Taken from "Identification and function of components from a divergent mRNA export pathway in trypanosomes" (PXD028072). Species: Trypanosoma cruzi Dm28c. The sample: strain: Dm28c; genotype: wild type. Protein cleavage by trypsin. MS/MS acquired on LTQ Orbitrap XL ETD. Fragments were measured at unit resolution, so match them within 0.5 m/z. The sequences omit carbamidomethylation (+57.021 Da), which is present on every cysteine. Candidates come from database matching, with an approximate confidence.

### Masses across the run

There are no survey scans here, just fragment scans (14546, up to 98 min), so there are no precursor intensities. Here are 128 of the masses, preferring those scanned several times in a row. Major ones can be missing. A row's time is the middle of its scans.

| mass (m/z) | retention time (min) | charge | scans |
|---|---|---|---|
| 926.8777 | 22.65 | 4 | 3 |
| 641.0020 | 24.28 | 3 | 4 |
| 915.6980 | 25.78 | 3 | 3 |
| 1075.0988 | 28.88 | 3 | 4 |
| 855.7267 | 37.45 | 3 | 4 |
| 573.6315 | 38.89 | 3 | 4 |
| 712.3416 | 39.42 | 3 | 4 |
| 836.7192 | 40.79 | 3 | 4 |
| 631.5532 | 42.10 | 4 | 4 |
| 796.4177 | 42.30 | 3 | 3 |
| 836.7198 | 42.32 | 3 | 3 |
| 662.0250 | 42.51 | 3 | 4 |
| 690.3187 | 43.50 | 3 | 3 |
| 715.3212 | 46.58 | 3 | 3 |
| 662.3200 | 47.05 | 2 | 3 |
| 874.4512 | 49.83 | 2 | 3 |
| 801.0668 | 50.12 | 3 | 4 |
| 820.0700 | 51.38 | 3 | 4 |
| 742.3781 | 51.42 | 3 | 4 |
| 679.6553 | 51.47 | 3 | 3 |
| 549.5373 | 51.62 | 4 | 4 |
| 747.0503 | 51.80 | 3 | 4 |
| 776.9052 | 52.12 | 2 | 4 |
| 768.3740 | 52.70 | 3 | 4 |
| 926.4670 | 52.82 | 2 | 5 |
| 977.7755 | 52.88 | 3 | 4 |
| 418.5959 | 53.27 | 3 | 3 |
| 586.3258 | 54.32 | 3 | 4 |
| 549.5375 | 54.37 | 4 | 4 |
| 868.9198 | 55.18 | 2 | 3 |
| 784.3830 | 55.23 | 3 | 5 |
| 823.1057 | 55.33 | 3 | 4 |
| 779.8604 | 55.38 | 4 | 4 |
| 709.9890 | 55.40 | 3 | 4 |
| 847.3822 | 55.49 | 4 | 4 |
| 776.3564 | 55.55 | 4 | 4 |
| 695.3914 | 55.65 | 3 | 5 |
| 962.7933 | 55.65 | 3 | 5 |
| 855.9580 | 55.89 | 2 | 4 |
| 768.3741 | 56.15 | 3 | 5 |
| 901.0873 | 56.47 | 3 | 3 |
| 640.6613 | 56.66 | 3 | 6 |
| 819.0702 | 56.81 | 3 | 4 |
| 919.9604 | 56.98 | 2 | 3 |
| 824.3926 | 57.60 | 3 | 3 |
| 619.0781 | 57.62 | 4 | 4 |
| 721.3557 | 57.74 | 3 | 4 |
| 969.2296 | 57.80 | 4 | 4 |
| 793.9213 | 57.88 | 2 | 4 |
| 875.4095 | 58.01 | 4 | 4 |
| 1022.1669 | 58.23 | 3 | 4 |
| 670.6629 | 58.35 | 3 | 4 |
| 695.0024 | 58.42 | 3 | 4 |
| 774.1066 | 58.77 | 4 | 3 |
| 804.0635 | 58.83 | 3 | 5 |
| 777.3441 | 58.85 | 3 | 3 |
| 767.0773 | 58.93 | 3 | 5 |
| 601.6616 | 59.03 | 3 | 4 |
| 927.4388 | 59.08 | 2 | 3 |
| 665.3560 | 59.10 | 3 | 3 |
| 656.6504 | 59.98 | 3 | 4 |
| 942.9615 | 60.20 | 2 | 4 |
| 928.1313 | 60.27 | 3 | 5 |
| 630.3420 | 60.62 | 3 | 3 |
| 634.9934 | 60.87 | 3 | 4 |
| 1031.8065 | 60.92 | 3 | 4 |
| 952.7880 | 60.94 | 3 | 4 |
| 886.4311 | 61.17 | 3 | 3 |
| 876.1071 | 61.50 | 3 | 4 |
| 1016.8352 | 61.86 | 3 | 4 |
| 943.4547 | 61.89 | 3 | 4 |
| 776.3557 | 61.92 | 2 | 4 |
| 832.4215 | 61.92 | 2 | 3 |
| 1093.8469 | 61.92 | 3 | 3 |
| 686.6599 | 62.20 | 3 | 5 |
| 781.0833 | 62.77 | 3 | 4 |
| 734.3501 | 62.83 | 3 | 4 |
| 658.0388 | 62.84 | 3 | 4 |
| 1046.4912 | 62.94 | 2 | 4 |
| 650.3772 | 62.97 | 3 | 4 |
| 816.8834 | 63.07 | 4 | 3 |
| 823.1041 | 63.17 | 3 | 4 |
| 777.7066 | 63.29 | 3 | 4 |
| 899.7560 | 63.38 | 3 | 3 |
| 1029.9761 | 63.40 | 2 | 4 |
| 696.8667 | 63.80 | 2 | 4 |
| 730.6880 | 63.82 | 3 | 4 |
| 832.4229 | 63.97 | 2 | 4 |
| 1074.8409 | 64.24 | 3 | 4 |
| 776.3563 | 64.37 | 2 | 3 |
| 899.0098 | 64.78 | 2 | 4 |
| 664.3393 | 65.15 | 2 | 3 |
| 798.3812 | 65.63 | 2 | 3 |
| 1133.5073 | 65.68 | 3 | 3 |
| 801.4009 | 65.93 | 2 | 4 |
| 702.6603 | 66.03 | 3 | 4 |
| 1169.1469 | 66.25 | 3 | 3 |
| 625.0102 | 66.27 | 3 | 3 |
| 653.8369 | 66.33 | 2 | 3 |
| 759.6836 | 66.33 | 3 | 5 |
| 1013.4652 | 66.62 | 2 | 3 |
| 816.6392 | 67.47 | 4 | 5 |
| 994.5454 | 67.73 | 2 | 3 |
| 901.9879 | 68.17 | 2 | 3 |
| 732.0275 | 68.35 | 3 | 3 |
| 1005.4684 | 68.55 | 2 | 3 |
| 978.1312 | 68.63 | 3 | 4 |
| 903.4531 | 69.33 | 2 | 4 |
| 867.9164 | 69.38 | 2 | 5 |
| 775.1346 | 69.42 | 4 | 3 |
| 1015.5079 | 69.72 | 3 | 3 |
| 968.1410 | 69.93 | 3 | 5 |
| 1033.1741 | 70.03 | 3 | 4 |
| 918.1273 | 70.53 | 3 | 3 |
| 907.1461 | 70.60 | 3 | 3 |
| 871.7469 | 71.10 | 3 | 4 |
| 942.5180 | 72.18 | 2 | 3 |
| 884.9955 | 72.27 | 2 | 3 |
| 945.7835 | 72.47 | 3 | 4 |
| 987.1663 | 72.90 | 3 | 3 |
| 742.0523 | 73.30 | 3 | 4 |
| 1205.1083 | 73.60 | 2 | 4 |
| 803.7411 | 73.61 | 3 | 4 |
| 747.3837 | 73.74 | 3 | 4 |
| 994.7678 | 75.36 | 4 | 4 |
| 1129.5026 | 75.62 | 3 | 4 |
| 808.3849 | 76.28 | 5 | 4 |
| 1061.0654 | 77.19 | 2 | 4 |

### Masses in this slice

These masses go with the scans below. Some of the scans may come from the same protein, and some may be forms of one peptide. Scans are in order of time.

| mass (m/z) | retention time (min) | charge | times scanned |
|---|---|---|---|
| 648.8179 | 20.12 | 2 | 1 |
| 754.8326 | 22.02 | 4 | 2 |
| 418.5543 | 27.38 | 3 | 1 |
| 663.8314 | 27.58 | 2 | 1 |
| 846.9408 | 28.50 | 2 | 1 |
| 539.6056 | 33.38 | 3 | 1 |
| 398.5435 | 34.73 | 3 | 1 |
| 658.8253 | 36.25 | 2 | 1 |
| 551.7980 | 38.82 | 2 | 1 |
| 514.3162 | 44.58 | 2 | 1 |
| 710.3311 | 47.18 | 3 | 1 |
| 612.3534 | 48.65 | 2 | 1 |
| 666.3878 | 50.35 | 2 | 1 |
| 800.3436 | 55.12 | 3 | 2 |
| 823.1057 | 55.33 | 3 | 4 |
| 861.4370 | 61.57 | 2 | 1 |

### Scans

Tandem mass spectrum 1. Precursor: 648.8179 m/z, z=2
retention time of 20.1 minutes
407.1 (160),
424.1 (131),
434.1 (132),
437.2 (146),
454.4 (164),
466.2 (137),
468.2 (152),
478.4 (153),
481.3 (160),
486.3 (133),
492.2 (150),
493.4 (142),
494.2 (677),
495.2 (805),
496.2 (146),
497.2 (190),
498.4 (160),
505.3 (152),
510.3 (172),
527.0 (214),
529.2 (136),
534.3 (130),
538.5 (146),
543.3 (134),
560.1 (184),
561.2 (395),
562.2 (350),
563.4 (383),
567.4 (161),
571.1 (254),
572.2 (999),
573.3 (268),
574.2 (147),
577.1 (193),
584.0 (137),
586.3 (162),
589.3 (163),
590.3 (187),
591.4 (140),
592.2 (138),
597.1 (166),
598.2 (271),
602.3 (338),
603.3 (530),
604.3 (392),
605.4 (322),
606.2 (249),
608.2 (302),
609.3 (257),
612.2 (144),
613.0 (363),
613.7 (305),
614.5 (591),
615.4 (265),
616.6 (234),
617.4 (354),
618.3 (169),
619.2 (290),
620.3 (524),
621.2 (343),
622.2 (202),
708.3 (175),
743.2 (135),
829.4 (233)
Leading candidate: PGNQASAVPQGDR [60%]
Protein: Putative retrotransposon hot spot (RHS) protein (C3747_68g81, A0A2V2WQS8), if the peptide is right
Identified fragments: y5 = 572.2, y8 = 829.4, b5 = 468.2, b8-NH3 = 708.3, y5+i = 573.3

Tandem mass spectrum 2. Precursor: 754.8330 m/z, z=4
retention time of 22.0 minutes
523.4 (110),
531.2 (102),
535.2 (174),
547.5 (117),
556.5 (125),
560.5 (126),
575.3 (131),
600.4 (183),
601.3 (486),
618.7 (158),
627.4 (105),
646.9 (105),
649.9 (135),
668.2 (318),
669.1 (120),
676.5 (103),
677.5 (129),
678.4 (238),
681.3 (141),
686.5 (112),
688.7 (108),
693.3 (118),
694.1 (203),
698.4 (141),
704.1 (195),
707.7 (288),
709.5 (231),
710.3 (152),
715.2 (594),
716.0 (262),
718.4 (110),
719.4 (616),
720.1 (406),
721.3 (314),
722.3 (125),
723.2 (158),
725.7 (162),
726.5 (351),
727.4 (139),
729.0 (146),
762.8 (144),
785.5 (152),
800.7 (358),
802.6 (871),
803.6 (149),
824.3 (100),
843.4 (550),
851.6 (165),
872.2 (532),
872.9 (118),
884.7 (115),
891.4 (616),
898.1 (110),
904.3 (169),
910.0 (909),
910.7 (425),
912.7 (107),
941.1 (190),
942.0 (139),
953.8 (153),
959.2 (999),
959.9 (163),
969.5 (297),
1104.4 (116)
Leading candidate: AAFGGSGGRGSSSGGGYSSGSSSYGSGGRQSGSR [70%]
Protein: Keratin, type II cytoskeletal 2 epidermal (KRT2, P35908, Homo sapiens) (or a close relative), a common contaminant, if the peptide is right
Identified fragments: y9 = 891.4, y17²⁺ = 802.6, y19²⁺ = 912.7, y20²⁺ = 941.1, y21²⁺ = 969.5, y32³⁺ = 959.2, b17²⁺ = 707.7, b22²⁺ or y31³⁺ = 910.0

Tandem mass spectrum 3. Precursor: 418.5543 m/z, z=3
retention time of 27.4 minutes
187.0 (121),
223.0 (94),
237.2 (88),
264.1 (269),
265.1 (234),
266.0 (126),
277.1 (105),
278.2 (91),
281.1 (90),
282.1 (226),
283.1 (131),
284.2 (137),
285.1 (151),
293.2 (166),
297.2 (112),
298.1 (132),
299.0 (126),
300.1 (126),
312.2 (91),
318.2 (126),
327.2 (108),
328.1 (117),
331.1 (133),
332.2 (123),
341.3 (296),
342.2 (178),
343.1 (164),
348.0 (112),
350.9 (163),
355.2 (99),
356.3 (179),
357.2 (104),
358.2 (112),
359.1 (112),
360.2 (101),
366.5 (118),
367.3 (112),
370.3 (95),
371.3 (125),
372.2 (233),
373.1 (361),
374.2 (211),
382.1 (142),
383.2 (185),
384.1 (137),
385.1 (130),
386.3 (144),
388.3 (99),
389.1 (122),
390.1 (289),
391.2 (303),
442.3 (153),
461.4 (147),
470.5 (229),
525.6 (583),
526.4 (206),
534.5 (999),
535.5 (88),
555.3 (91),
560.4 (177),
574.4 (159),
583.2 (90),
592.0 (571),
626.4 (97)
Leading candidate: ADQEALAIASHK [99%]
Protein: Thiolase protein-like protein (TCDM_04889, V5BK66)
Identified fragments: y2 = 284.2, y3 = 371.3, y4 = 442.3, y5 = 555.3, y6 = 626.4, y7²⁺ = 370.3, y9²⁺ = 470.5, y10²⁺ = 534.5, y11²⁺ = 592.0, b2 = 187.0

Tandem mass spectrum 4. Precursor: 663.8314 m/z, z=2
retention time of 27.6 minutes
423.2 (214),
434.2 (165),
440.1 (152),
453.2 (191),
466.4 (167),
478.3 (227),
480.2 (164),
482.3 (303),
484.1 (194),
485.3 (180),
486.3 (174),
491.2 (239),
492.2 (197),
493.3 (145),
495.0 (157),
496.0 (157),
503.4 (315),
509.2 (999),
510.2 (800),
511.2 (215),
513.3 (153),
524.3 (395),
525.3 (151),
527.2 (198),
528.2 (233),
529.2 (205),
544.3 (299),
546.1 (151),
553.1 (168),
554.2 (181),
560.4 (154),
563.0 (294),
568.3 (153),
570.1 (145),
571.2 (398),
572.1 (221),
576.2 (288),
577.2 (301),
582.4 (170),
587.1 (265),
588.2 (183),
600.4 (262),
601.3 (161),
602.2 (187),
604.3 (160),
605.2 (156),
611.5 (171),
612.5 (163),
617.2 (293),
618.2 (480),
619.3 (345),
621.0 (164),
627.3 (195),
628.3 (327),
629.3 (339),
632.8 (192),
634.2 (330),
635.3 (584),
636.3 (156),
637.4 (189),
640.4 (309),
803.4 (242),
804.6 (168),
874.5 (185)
Leading candidate: (-17.03)-QQVNAYHQTVR [90%]
Protein: Spliced leader RNA PSE-promoter transcription factor (TCDM_03997, V5DIX7)
Identified fragments: y4 = 503.4, y5 = 640.4, y6 = 803.4, y7 = 874.5, b4 = 453.2, b5 = 524.3, b5+i = 525.3

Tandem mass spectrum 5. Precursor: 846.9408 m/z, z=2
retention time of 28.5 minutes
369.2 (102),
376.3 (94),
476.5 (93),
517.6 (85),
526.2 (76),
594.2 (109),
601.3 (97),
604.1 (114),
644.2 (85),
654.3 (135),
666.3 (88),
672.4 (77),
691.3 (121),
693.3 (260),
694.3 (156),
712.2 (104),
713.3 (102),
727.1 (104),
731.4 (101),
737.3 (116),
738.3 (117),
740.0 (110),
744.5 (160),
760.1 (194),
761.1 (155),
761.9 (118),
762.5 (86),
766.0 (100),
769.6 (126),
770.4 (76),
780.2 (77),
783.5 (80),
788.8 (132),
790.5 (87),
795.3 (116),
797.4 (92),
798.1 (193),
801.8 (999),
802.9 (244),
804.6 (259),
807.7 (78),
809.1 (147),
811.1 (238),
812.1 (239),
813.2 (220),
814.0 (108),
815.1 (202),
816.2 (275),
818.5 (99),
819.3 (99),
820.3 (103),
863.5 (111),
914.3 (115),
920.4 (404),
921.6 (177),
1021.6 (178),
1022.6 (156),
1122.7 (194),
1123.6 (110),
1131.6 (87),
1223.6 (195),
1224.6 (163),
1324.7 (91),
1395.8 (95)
Leading candidate: VPTATTTTGTAQSSTIR [99%]
Protein: Uncharacterized protein (C4B63_11g52, A0A2V2VWG8)
Identified fragments: y4 = 476.5, y6 = 691.3, y7 = 762.5, y8 = 863.5, y9 = 920.4, y10 = 1021.6, y11 = 1122.7, y12 = 1223.6, y13 = 1324.7, y14 = 1395.8, y16²⁺ = 797.4, b4 = 369.2, b7 = 672.4, y7-H2O = 744.5, b7-H2O = 654.3, y9+i = 921.6, y11+i = 1123.6, y12+i = 1224.6

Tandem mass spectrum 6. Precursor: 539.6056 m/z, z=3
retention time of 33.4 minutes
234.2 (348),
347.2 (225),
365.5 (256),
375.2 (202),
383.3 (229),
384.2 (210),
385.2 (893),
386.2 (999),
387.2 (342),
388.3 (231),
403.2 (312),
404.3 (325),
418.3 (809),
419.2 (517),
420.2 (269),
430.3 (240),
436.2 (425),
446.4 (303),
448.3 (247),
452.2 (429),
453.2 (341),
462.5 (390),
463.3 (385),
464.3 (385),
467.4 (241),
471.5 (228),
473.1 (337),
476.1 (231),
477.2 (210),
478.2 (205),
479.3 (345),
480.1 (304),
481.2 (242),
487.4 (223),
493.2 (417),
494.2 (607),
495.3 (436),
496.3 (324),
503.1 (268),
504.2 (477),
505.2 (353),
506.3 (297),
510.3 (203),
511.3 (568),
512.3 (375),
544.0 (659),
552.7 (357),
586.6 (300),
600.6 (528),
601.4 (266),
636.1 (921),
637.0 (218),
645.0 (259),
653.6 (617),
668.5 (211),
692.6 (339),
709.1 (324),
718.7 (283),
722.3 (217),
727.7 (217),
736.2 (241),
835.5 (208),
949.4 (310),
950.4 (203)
Leading candidate: (-17.03)-QAESDHAINHLAISK [99%]
Protein: 40S ribosomal protein S21 (TCDM_00667, V5BWF3)
Identified fragments: y2 = 234.2, y3 = 347.2, y4 = 418.3, y6 = 668.5, y8²⁺ = 448.3, y10²⁺ = 552.7, y12²⁺ = 653.6, y12³⁺ = 436.2, b7 = 722.3, b8 = 835.5, b9 = 949.4, b10²⁺ = 544.0, b11²⁺ = 600.6, b12²⁺ = 636.1, b13²⁺ = 692.6, b14²⁺ = 736.2, b9+i = 950.4

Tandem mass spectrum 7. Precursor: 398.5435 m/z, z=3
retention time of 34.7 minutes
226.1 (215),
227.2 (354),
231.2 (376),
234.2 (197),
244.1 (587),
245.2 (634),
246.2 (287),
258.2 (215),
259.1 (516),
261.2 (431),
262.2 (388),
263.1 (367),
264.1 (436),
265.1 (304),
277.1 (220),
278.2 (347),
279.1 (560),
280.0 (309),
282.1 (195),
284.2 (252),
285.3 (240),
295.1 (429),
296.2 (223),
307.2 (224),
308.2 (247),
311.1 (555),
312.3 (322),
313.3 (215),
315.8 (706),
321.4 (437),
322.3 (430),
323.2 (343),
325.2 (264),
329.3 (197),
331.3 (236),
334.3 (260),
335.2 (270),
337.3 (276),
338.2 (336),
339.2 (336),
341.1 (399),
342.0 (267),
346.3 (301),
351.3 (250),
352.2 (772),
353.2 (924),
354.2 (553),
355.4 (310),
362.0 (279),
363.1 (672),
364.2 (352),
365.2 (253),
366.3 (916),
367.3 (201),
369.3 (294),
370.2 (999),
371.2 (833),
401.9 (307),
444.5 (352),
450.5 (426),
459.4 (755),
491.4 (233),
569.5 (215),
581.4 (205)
Leading candidate: EFDATLDKVR [90%]
Protein: acireductone dioxygenase (Fe(2+)-requiring) (TCDM_08011, V5D947)
Identified fragments: y5²⁺ = 315.8, y6²⁺ = 366.3, y7²⁺ = 401.9, y8²⁺ = 459.4, b2 = 277.1

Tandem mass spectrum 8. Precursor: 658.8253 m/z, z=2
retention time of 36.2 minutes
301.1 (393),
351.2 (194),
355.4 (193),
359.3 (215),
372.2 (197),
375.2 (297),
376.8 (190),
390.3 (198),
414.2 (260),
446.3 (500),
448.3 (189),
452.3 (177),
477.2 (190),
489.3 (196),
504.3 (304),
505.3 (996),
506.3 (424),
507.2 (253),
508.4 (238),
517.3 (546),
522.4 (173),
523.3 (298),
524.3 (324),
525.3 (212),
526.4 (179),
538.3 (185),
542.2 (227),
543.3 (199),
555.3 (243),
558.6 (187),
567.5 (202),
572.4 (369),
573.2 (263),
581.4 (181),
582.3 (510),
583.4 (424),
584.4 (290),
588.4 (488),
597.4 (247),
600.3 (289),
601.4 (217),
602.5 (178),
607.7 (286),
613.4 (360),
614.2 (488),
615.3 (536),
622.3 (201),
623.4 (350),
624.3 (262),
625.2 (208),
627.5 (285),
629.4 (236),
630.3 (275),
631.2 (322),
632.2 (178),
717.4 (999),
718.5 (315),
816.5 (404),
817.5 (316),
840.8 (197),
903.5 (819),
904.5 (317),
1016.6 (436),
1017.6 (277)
Leading candidate: NGELSVEAAAEAR [99%]
Protein: acireductone dioxygenase (Fe(2+)-requiring) (TCDM_08011, V5D947)
Identified fragments: y3 = 375.2, y4 = 446.3, y5 = 517.3, y6 = 588.4, y7 = 717.4, y7²⁺ = 359.3, y8 = 816.5, y9 = 903.5, y9²⁺ = 452.3, y10 = 1016.6, b3 = 301.1, b4 = 414.2, b6 = 600.3, b6-H2O = 582.3, y7+i = 718.5, y9+i = 904.5, y10+i = 1017.6

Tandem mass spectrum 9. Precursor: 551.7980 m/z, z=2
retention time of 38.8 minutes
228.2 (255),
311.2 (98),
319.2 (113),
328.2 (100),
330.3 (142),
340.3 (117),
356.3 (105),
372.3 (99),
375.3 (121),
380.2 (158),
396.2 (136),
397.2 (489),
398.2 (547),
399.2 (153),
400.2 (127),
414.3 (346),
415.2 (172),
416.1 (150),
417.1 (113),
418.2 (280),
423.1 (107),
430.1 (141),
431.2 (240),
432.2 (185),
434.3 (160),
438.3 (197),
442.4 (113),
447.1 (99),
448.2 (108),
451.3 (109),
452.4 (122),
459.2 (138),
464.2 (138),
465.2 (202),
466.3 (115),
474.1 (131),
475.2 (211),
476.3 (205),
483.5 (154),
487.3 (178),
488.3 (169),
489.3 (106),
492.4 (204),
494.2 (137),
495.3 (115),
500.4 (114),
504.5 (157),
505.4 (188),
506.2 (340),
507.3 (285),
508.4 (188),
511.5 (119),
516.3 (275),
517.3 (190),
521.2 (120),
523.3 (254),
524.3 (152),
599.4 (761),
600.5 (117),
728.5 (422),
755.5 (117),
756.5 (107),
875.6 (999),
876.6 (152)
Leading candidate: LNFEANPVAK [98%]
Protein: Putative calpain-like cysteine peptidase (C4B63_52g312c, A0A2V2V1U1)
Identified fragments: y4 = 414.3, y6 = 599.4, y7 = 728.5, y8 = 875.6, y8²⁺ = 438.3, b2 = 228.2, b3 = 375.3, b4 = 504.5, b4-NH3 = 487.3, y6+i = 600.5, y8+i = 876.6

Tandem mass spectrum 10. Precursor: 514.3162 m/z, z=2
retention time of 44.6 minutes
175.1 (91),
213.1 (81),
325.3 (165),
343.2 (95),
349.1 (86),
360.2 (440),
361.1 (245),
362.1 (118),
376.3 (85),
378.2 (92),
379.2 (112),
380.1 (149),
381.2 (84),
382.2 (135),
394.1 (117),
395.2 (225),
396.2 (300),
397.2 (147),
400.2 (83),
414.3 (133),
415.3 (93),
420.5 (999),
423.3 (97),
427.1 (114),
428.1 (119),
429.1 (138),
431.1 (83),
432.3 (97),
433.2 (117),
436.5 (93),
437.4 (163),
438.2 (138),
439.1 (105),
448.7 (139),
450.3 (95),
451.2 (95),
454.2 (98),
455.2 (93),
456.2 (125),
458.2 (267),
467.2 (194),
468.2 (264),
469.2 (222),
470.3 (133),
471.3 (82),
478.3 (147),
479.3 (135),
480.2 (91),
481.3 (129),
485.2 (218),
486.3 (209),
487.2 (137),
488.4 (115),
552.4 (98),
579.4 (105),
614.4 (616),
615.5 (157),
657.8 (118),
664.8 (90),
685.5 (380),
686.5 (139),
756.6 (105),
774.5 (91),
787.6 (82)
Leading candidate: LGTAAVGGLLR [95%]
Protein: Thiolase protein-like protein (TCDM_04889, V5BK66)
Identified fragments: y1 = 175.1, y4 = 458.2, y6 = 614.4, y7 = 685.5, y8 = 756.6, b4 = 343.2, b5 = 414.3, y9-H2O²⁺ = 420.5, b4-H2O = 325.3, b5-H2O = 396.2, b7-H2O = 552.4, y6+i = 615.5, y7+i = 686.5

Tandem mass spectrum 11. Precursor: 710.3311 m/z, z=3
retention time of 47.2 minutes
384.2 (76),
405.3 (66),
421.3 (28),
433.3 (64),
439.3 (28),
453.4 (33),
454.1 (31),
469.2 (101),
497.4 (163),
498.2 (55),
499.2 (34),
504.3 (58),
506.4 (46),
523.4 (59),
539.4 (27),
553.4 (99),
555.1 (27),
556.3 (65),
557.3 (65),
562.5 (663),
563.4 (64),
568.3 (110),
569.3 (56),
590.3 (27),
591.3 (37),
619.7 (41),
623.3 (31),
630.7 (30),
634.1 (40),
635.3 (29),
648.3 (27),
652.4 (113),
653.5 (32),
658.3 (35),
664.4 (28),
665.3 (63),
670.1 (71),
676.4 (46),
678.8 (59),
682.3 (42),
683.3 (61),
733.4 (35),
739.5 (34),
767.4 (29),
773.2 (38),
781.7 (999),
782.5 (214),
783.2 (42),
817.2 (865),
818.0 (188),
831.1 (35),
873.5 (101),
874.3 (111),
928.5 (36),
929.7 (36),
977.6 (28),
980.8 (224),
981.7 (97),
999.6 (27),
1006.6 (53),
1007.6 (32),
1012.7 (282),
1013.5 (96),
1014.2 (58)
Leading candidate: none found

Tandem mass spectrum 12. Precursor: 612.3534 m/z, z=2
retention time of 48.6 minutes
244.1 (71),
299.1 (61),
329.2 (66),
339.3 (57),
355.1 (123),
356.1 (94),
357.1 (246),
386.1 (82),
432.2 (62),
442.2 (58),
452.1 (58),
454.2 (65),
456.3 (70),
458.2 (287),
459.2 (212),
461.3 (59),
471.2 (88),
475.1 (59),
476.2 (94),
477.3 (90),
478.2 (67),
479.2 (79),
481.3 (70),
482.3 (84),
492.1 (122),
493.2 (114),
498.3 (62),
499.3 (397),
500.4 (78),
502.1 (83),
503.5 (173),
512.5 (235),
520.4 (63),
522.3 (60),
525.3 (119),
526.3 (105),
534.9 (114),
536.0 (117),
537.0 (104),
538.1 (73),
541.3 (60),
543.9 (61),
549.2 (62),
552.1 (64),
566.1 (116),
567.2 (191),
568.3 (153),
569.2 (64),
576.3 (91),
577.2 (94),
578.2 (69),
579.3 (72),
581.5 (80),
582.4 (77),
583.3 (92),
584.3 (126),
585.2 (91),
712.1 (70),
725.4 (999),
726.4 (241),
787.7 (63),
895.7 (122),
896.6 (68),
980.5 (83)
Leading candidate: AEQGLPSALLPK [99%]
Protein: Uncharacterized protein (TCDM_07495, V5DAE9)
Identified fragments: y2 = 244.1, y3 = 357.1, y5 = 541.3, y7 = 725.4, y9 = 895.7, y10²⁺ = 512.5, b3 = 329.2, b4 = 386.1, b5 = 499.3, b10 = 980.5, y3-H2O = 339.3, b5-H2O = 481.3, b5-NH3 = 482.3, b6-NH3 = 579.3, a5 = 471.2, b5+i = 500.4, y7+i = 726.4, y9+i = 896.6

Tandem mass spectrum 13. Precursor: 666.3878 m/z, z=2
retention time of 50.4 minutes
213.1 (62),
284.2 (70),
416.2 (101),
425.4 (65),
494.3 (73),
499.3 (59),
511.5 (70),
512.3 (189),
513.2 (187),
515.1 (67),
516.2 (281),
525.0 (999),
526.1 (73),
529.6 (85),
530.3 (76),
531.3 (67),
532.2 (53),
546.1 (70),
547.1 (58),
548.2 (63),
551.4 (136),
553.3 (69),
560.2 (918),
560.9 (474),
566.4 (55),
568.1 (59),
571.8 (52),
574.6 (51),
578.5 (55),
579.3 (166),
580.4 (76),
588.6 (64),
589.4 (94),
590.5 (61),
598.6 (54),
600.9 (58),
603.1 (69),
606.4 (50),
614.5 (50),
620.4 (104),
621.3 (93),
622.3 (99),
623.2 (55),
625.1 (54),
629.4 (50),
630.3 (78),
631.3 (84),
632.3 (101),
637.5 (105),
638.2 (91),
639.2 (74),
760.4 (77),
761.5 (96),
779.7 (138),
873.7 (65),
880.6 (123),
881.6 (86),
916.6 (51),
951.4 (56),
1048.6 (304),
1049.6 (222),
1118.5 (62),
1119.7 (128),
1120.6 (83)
Leading candidate: LVAPATLSYGLAR [98%]
Protein: Thiolase protein-like protein (TCDM_04889, V5BK66)
Identified fragments: y4 = 416.2, y5 = 579.3, y7 = 779.7, y8 = 880.6, y10 = 1048.6, y10²⁺ = 525.0, y11 = 1119.7, y11²⁺ = 560.2, b2 = 213.1, b3 = 284.2, b6 = 553.3, b9 = 916.6, y7-H2O = 761.5, y11-H2O²⁺ = 551.4, y5+i = 580.4, y8+i = 881.6, y10+i = 1049.6, y11+i = 1120.6

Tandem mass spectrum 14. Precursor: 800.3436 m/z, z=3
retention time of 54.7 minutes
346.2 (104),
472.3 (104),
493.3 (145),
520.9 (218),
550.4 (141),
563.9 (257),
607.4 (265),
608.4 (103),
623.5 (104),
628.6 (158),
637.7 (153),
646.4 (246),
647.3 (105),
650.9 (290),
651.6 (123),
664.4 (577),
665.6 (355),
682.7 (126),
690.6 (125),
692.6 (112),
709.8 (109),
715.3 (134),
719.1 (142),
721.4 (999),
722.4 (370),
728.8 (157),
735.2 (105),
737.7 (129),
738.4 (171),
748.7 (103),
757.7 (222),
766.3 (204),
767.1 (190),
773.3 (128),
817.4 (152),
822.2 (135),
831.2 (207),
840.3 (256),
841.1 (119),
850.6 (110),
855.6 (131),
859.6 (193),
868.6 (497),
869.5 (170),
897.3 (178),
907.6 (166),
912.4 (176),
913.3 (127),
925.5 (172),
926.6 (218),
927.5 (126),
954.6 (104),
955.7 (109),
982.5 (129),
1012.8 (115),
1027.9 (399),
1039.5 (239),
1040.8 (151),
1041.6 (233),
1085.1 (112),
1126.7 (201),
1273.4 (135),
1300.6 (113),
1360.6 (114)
Leading candidate: GGGFGGGSSFGGGSGFSGGGFGGGGFGGGR [99%]
Protein: Keratin, type II cytoskeletal 2 epidermal (KRT2, P35908, Homo sapiens) (or a close relative), a common contaminant
Identified fragments: y4 = 346.2, y5 = 493.3, y6 = 550.4, y7 = 607.4, y9 = 721.4, y13 = 1039.5, y23²⁺ = 955.7, y25²⁺ = 1012.8, b17 = 1360.6, b23²⁺ = 897.3, b7-H2O = 472.3, b21-H2O²⁺ = 831.2, b15²⁺ or y14²⁺ = 563.9, b16-H2O²⁺ or y15-H2O²⁺ = 628.6, y15²⁺ or b16²⁺ = 637.7, b9-H2O or y8-H2O = 646.4, y8 or b9 = 664.4, b20-H2O²⁺ or y19-H2O²⁺ = 757.7, b20²⁺ or y19²⁺ = 766.3, b22-H2O²⁺ or y21-H2O²⁺ = 859.6, y11-H2O or b12-H2O = 907.6, y11 or b12 = 925.5, y12 or b13 = 982.5, y14 or b15 = 1126.7, b16 or y15 = 1273.4, y7+i = 608.4, y9+i = 722.4

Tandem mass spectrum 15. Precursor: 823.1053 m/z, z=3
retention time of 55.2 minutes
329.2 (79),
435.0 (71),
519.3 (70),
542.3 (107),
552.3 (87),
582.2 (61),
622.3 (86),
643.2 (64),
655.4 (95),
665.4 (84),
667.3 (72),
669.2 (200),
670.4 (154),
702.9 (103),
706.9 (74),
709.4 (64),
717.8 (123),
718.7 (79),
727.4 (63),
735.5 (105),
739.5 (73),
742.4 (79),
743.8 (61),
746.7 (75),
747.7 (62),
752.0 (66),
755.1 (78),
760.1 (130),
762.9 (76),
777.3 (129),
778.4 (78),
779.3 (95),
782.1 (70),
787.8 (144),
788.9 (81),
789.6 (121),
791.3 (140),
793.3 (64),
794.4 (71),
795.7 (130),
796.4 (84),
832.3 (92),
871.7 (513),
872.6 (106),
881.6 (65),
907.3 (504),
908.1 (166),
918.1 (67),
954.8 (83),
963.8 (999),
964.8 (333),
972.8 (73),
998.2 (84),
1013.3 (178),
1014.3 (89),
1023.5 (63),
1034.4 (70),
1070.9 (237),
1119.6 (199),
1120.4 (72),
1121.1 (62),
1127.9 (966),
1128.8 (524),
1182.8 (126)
Leading candidate: no confident match

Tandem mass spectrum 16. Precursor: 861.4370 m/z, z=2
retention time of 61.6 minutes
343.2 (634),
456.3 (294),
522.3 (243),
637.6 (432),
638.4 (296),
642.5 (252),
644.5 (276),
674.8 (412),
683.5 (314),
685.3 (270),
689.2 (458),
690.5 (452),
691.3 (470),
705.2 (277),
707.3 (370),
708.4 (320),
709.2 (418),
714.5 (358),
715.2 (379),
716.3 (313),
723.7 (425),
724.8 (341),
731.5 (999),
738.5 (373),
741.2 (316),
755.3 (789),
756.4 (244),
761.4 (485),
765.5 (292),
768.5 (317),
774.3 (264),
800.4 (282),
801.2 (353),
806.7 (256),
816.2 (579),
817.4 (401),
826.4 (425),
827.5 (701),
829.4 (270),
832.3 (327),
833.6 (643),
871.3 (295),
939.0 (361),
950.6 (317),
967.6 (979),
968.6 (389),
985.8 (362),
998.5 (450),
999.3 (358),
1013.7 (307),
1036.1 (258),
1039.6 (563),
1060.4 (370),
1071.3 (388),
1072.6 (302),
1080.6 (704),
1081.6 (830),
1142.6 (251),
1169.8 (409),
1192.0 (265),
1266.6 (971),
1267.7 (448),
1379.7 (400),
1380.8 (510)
Leading candidate: DAGVLGEIQTTDAYLR [99%]
Protein: Putative retrotransposon hot spot (RHS) protein (C3747_68g81, A0A2V2WQS8)
Identified fragments: y4 = 522.3, y5 = 637.6, y6 = 738.5, y8 = 967.6, y9 = 1080.6, y11 = 1266.6, y12 = 1379.7, y12²⁺ = 690.5, y14²⁺ = 768.5, b4 = 343.2, b5 = 456.3, b7 = 642.5, b8 = 755.3, b8+i = 756.4, y8+i = 968.6, y11+i = 1267.7

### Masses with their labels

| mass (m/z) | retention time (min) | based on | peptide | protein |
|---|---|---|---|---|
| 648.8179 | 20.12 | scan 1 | PGNQASAVPQGDR (uncertain) | Putative retrotransposon hot spot (RHS) protein (A0A2V2WQS8), if the peptide is right |
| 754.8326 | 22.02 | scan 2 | AAFGGSGGRGSSSGGGYSSGSSSYGSGGRQSGSR (uncertain) | KRT2 of Homo sapiens (or a close relative), a contaminant, if the peptide is right |
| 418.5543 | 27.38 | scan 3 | ADQEALAIASHK | Thiolase protein-like protein (V5BK66) |
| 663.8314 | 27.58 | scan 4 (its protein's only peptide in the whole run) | (-17.03)-QQVNAYHQTVR | Spliced leader RNA PSE-promoter transcription factor (V5DIX7) (rests on one peptide) |
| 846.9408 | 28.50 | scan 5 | VPTATTTTGTAQSSTIR | Uncharacterized protein (A0A2V2VWG8) |
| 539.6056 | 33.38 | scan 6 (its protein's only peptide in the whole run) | (-17.03)-QAESDHAINHLAISK | 40S ribosomal protein S21 (V5BWF3) (rests on one peptide) |
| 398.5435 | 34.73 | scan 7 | EFDATLDKVR | acireductone dioxygenase (Fe(2+)-requiring) (V5D947) |
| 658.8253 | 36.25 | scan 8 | NGELSVEAAAEAR | acireductone dioxygenase (Fe(2+)-requiring) (V5D947) |
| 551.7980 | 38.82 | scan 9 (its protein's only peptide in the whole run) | LNFEANPVAK | Putative calpain-like cysteine peptidase (A0A2V2V1U1) (rests on one peptide) |
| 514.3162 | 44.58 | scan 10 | LGTAAVGGLLR | Thiolase protein-like protein (V5BK66) |
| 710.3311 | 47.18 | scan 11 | unknown | - |
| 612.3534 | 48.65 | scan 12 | AEQGLPSALLPK | Uncharacterized protein (V5DAE9) |
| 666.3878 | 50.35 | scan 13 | LVAPATLSYGLAR | Thiolase protein-like protein (V5BK66) |
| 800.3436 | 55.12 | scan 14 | GGGFGGGSSFGGGSGFSGGGFGGGGFGGGR | KRT2 of Homo sapiens (or a close relative), a contaminant |
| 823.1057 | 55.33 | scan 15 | unknown | - |
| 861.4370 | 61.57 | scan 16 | DAGVLGEIQTTDAYLR | Putative retrotransposon hot spot (RHS) protein (A0A2V2WQS8) |

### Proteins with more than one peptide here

- Scans 3, 10 and 13: 3 peptides of Thiolase protein-like protein (TCDM_04889, V5BK66). These scans cover residues 37-47, 131-143 and 201-212 of its 447 residues.
- Scans 7 and 8: 2 peptides of acireductone dioxygenase (Fe(2+)-requiring) (TCDM_08011, V5D947). These scans cover residues 162-174 and 209-218 of its 331 residues.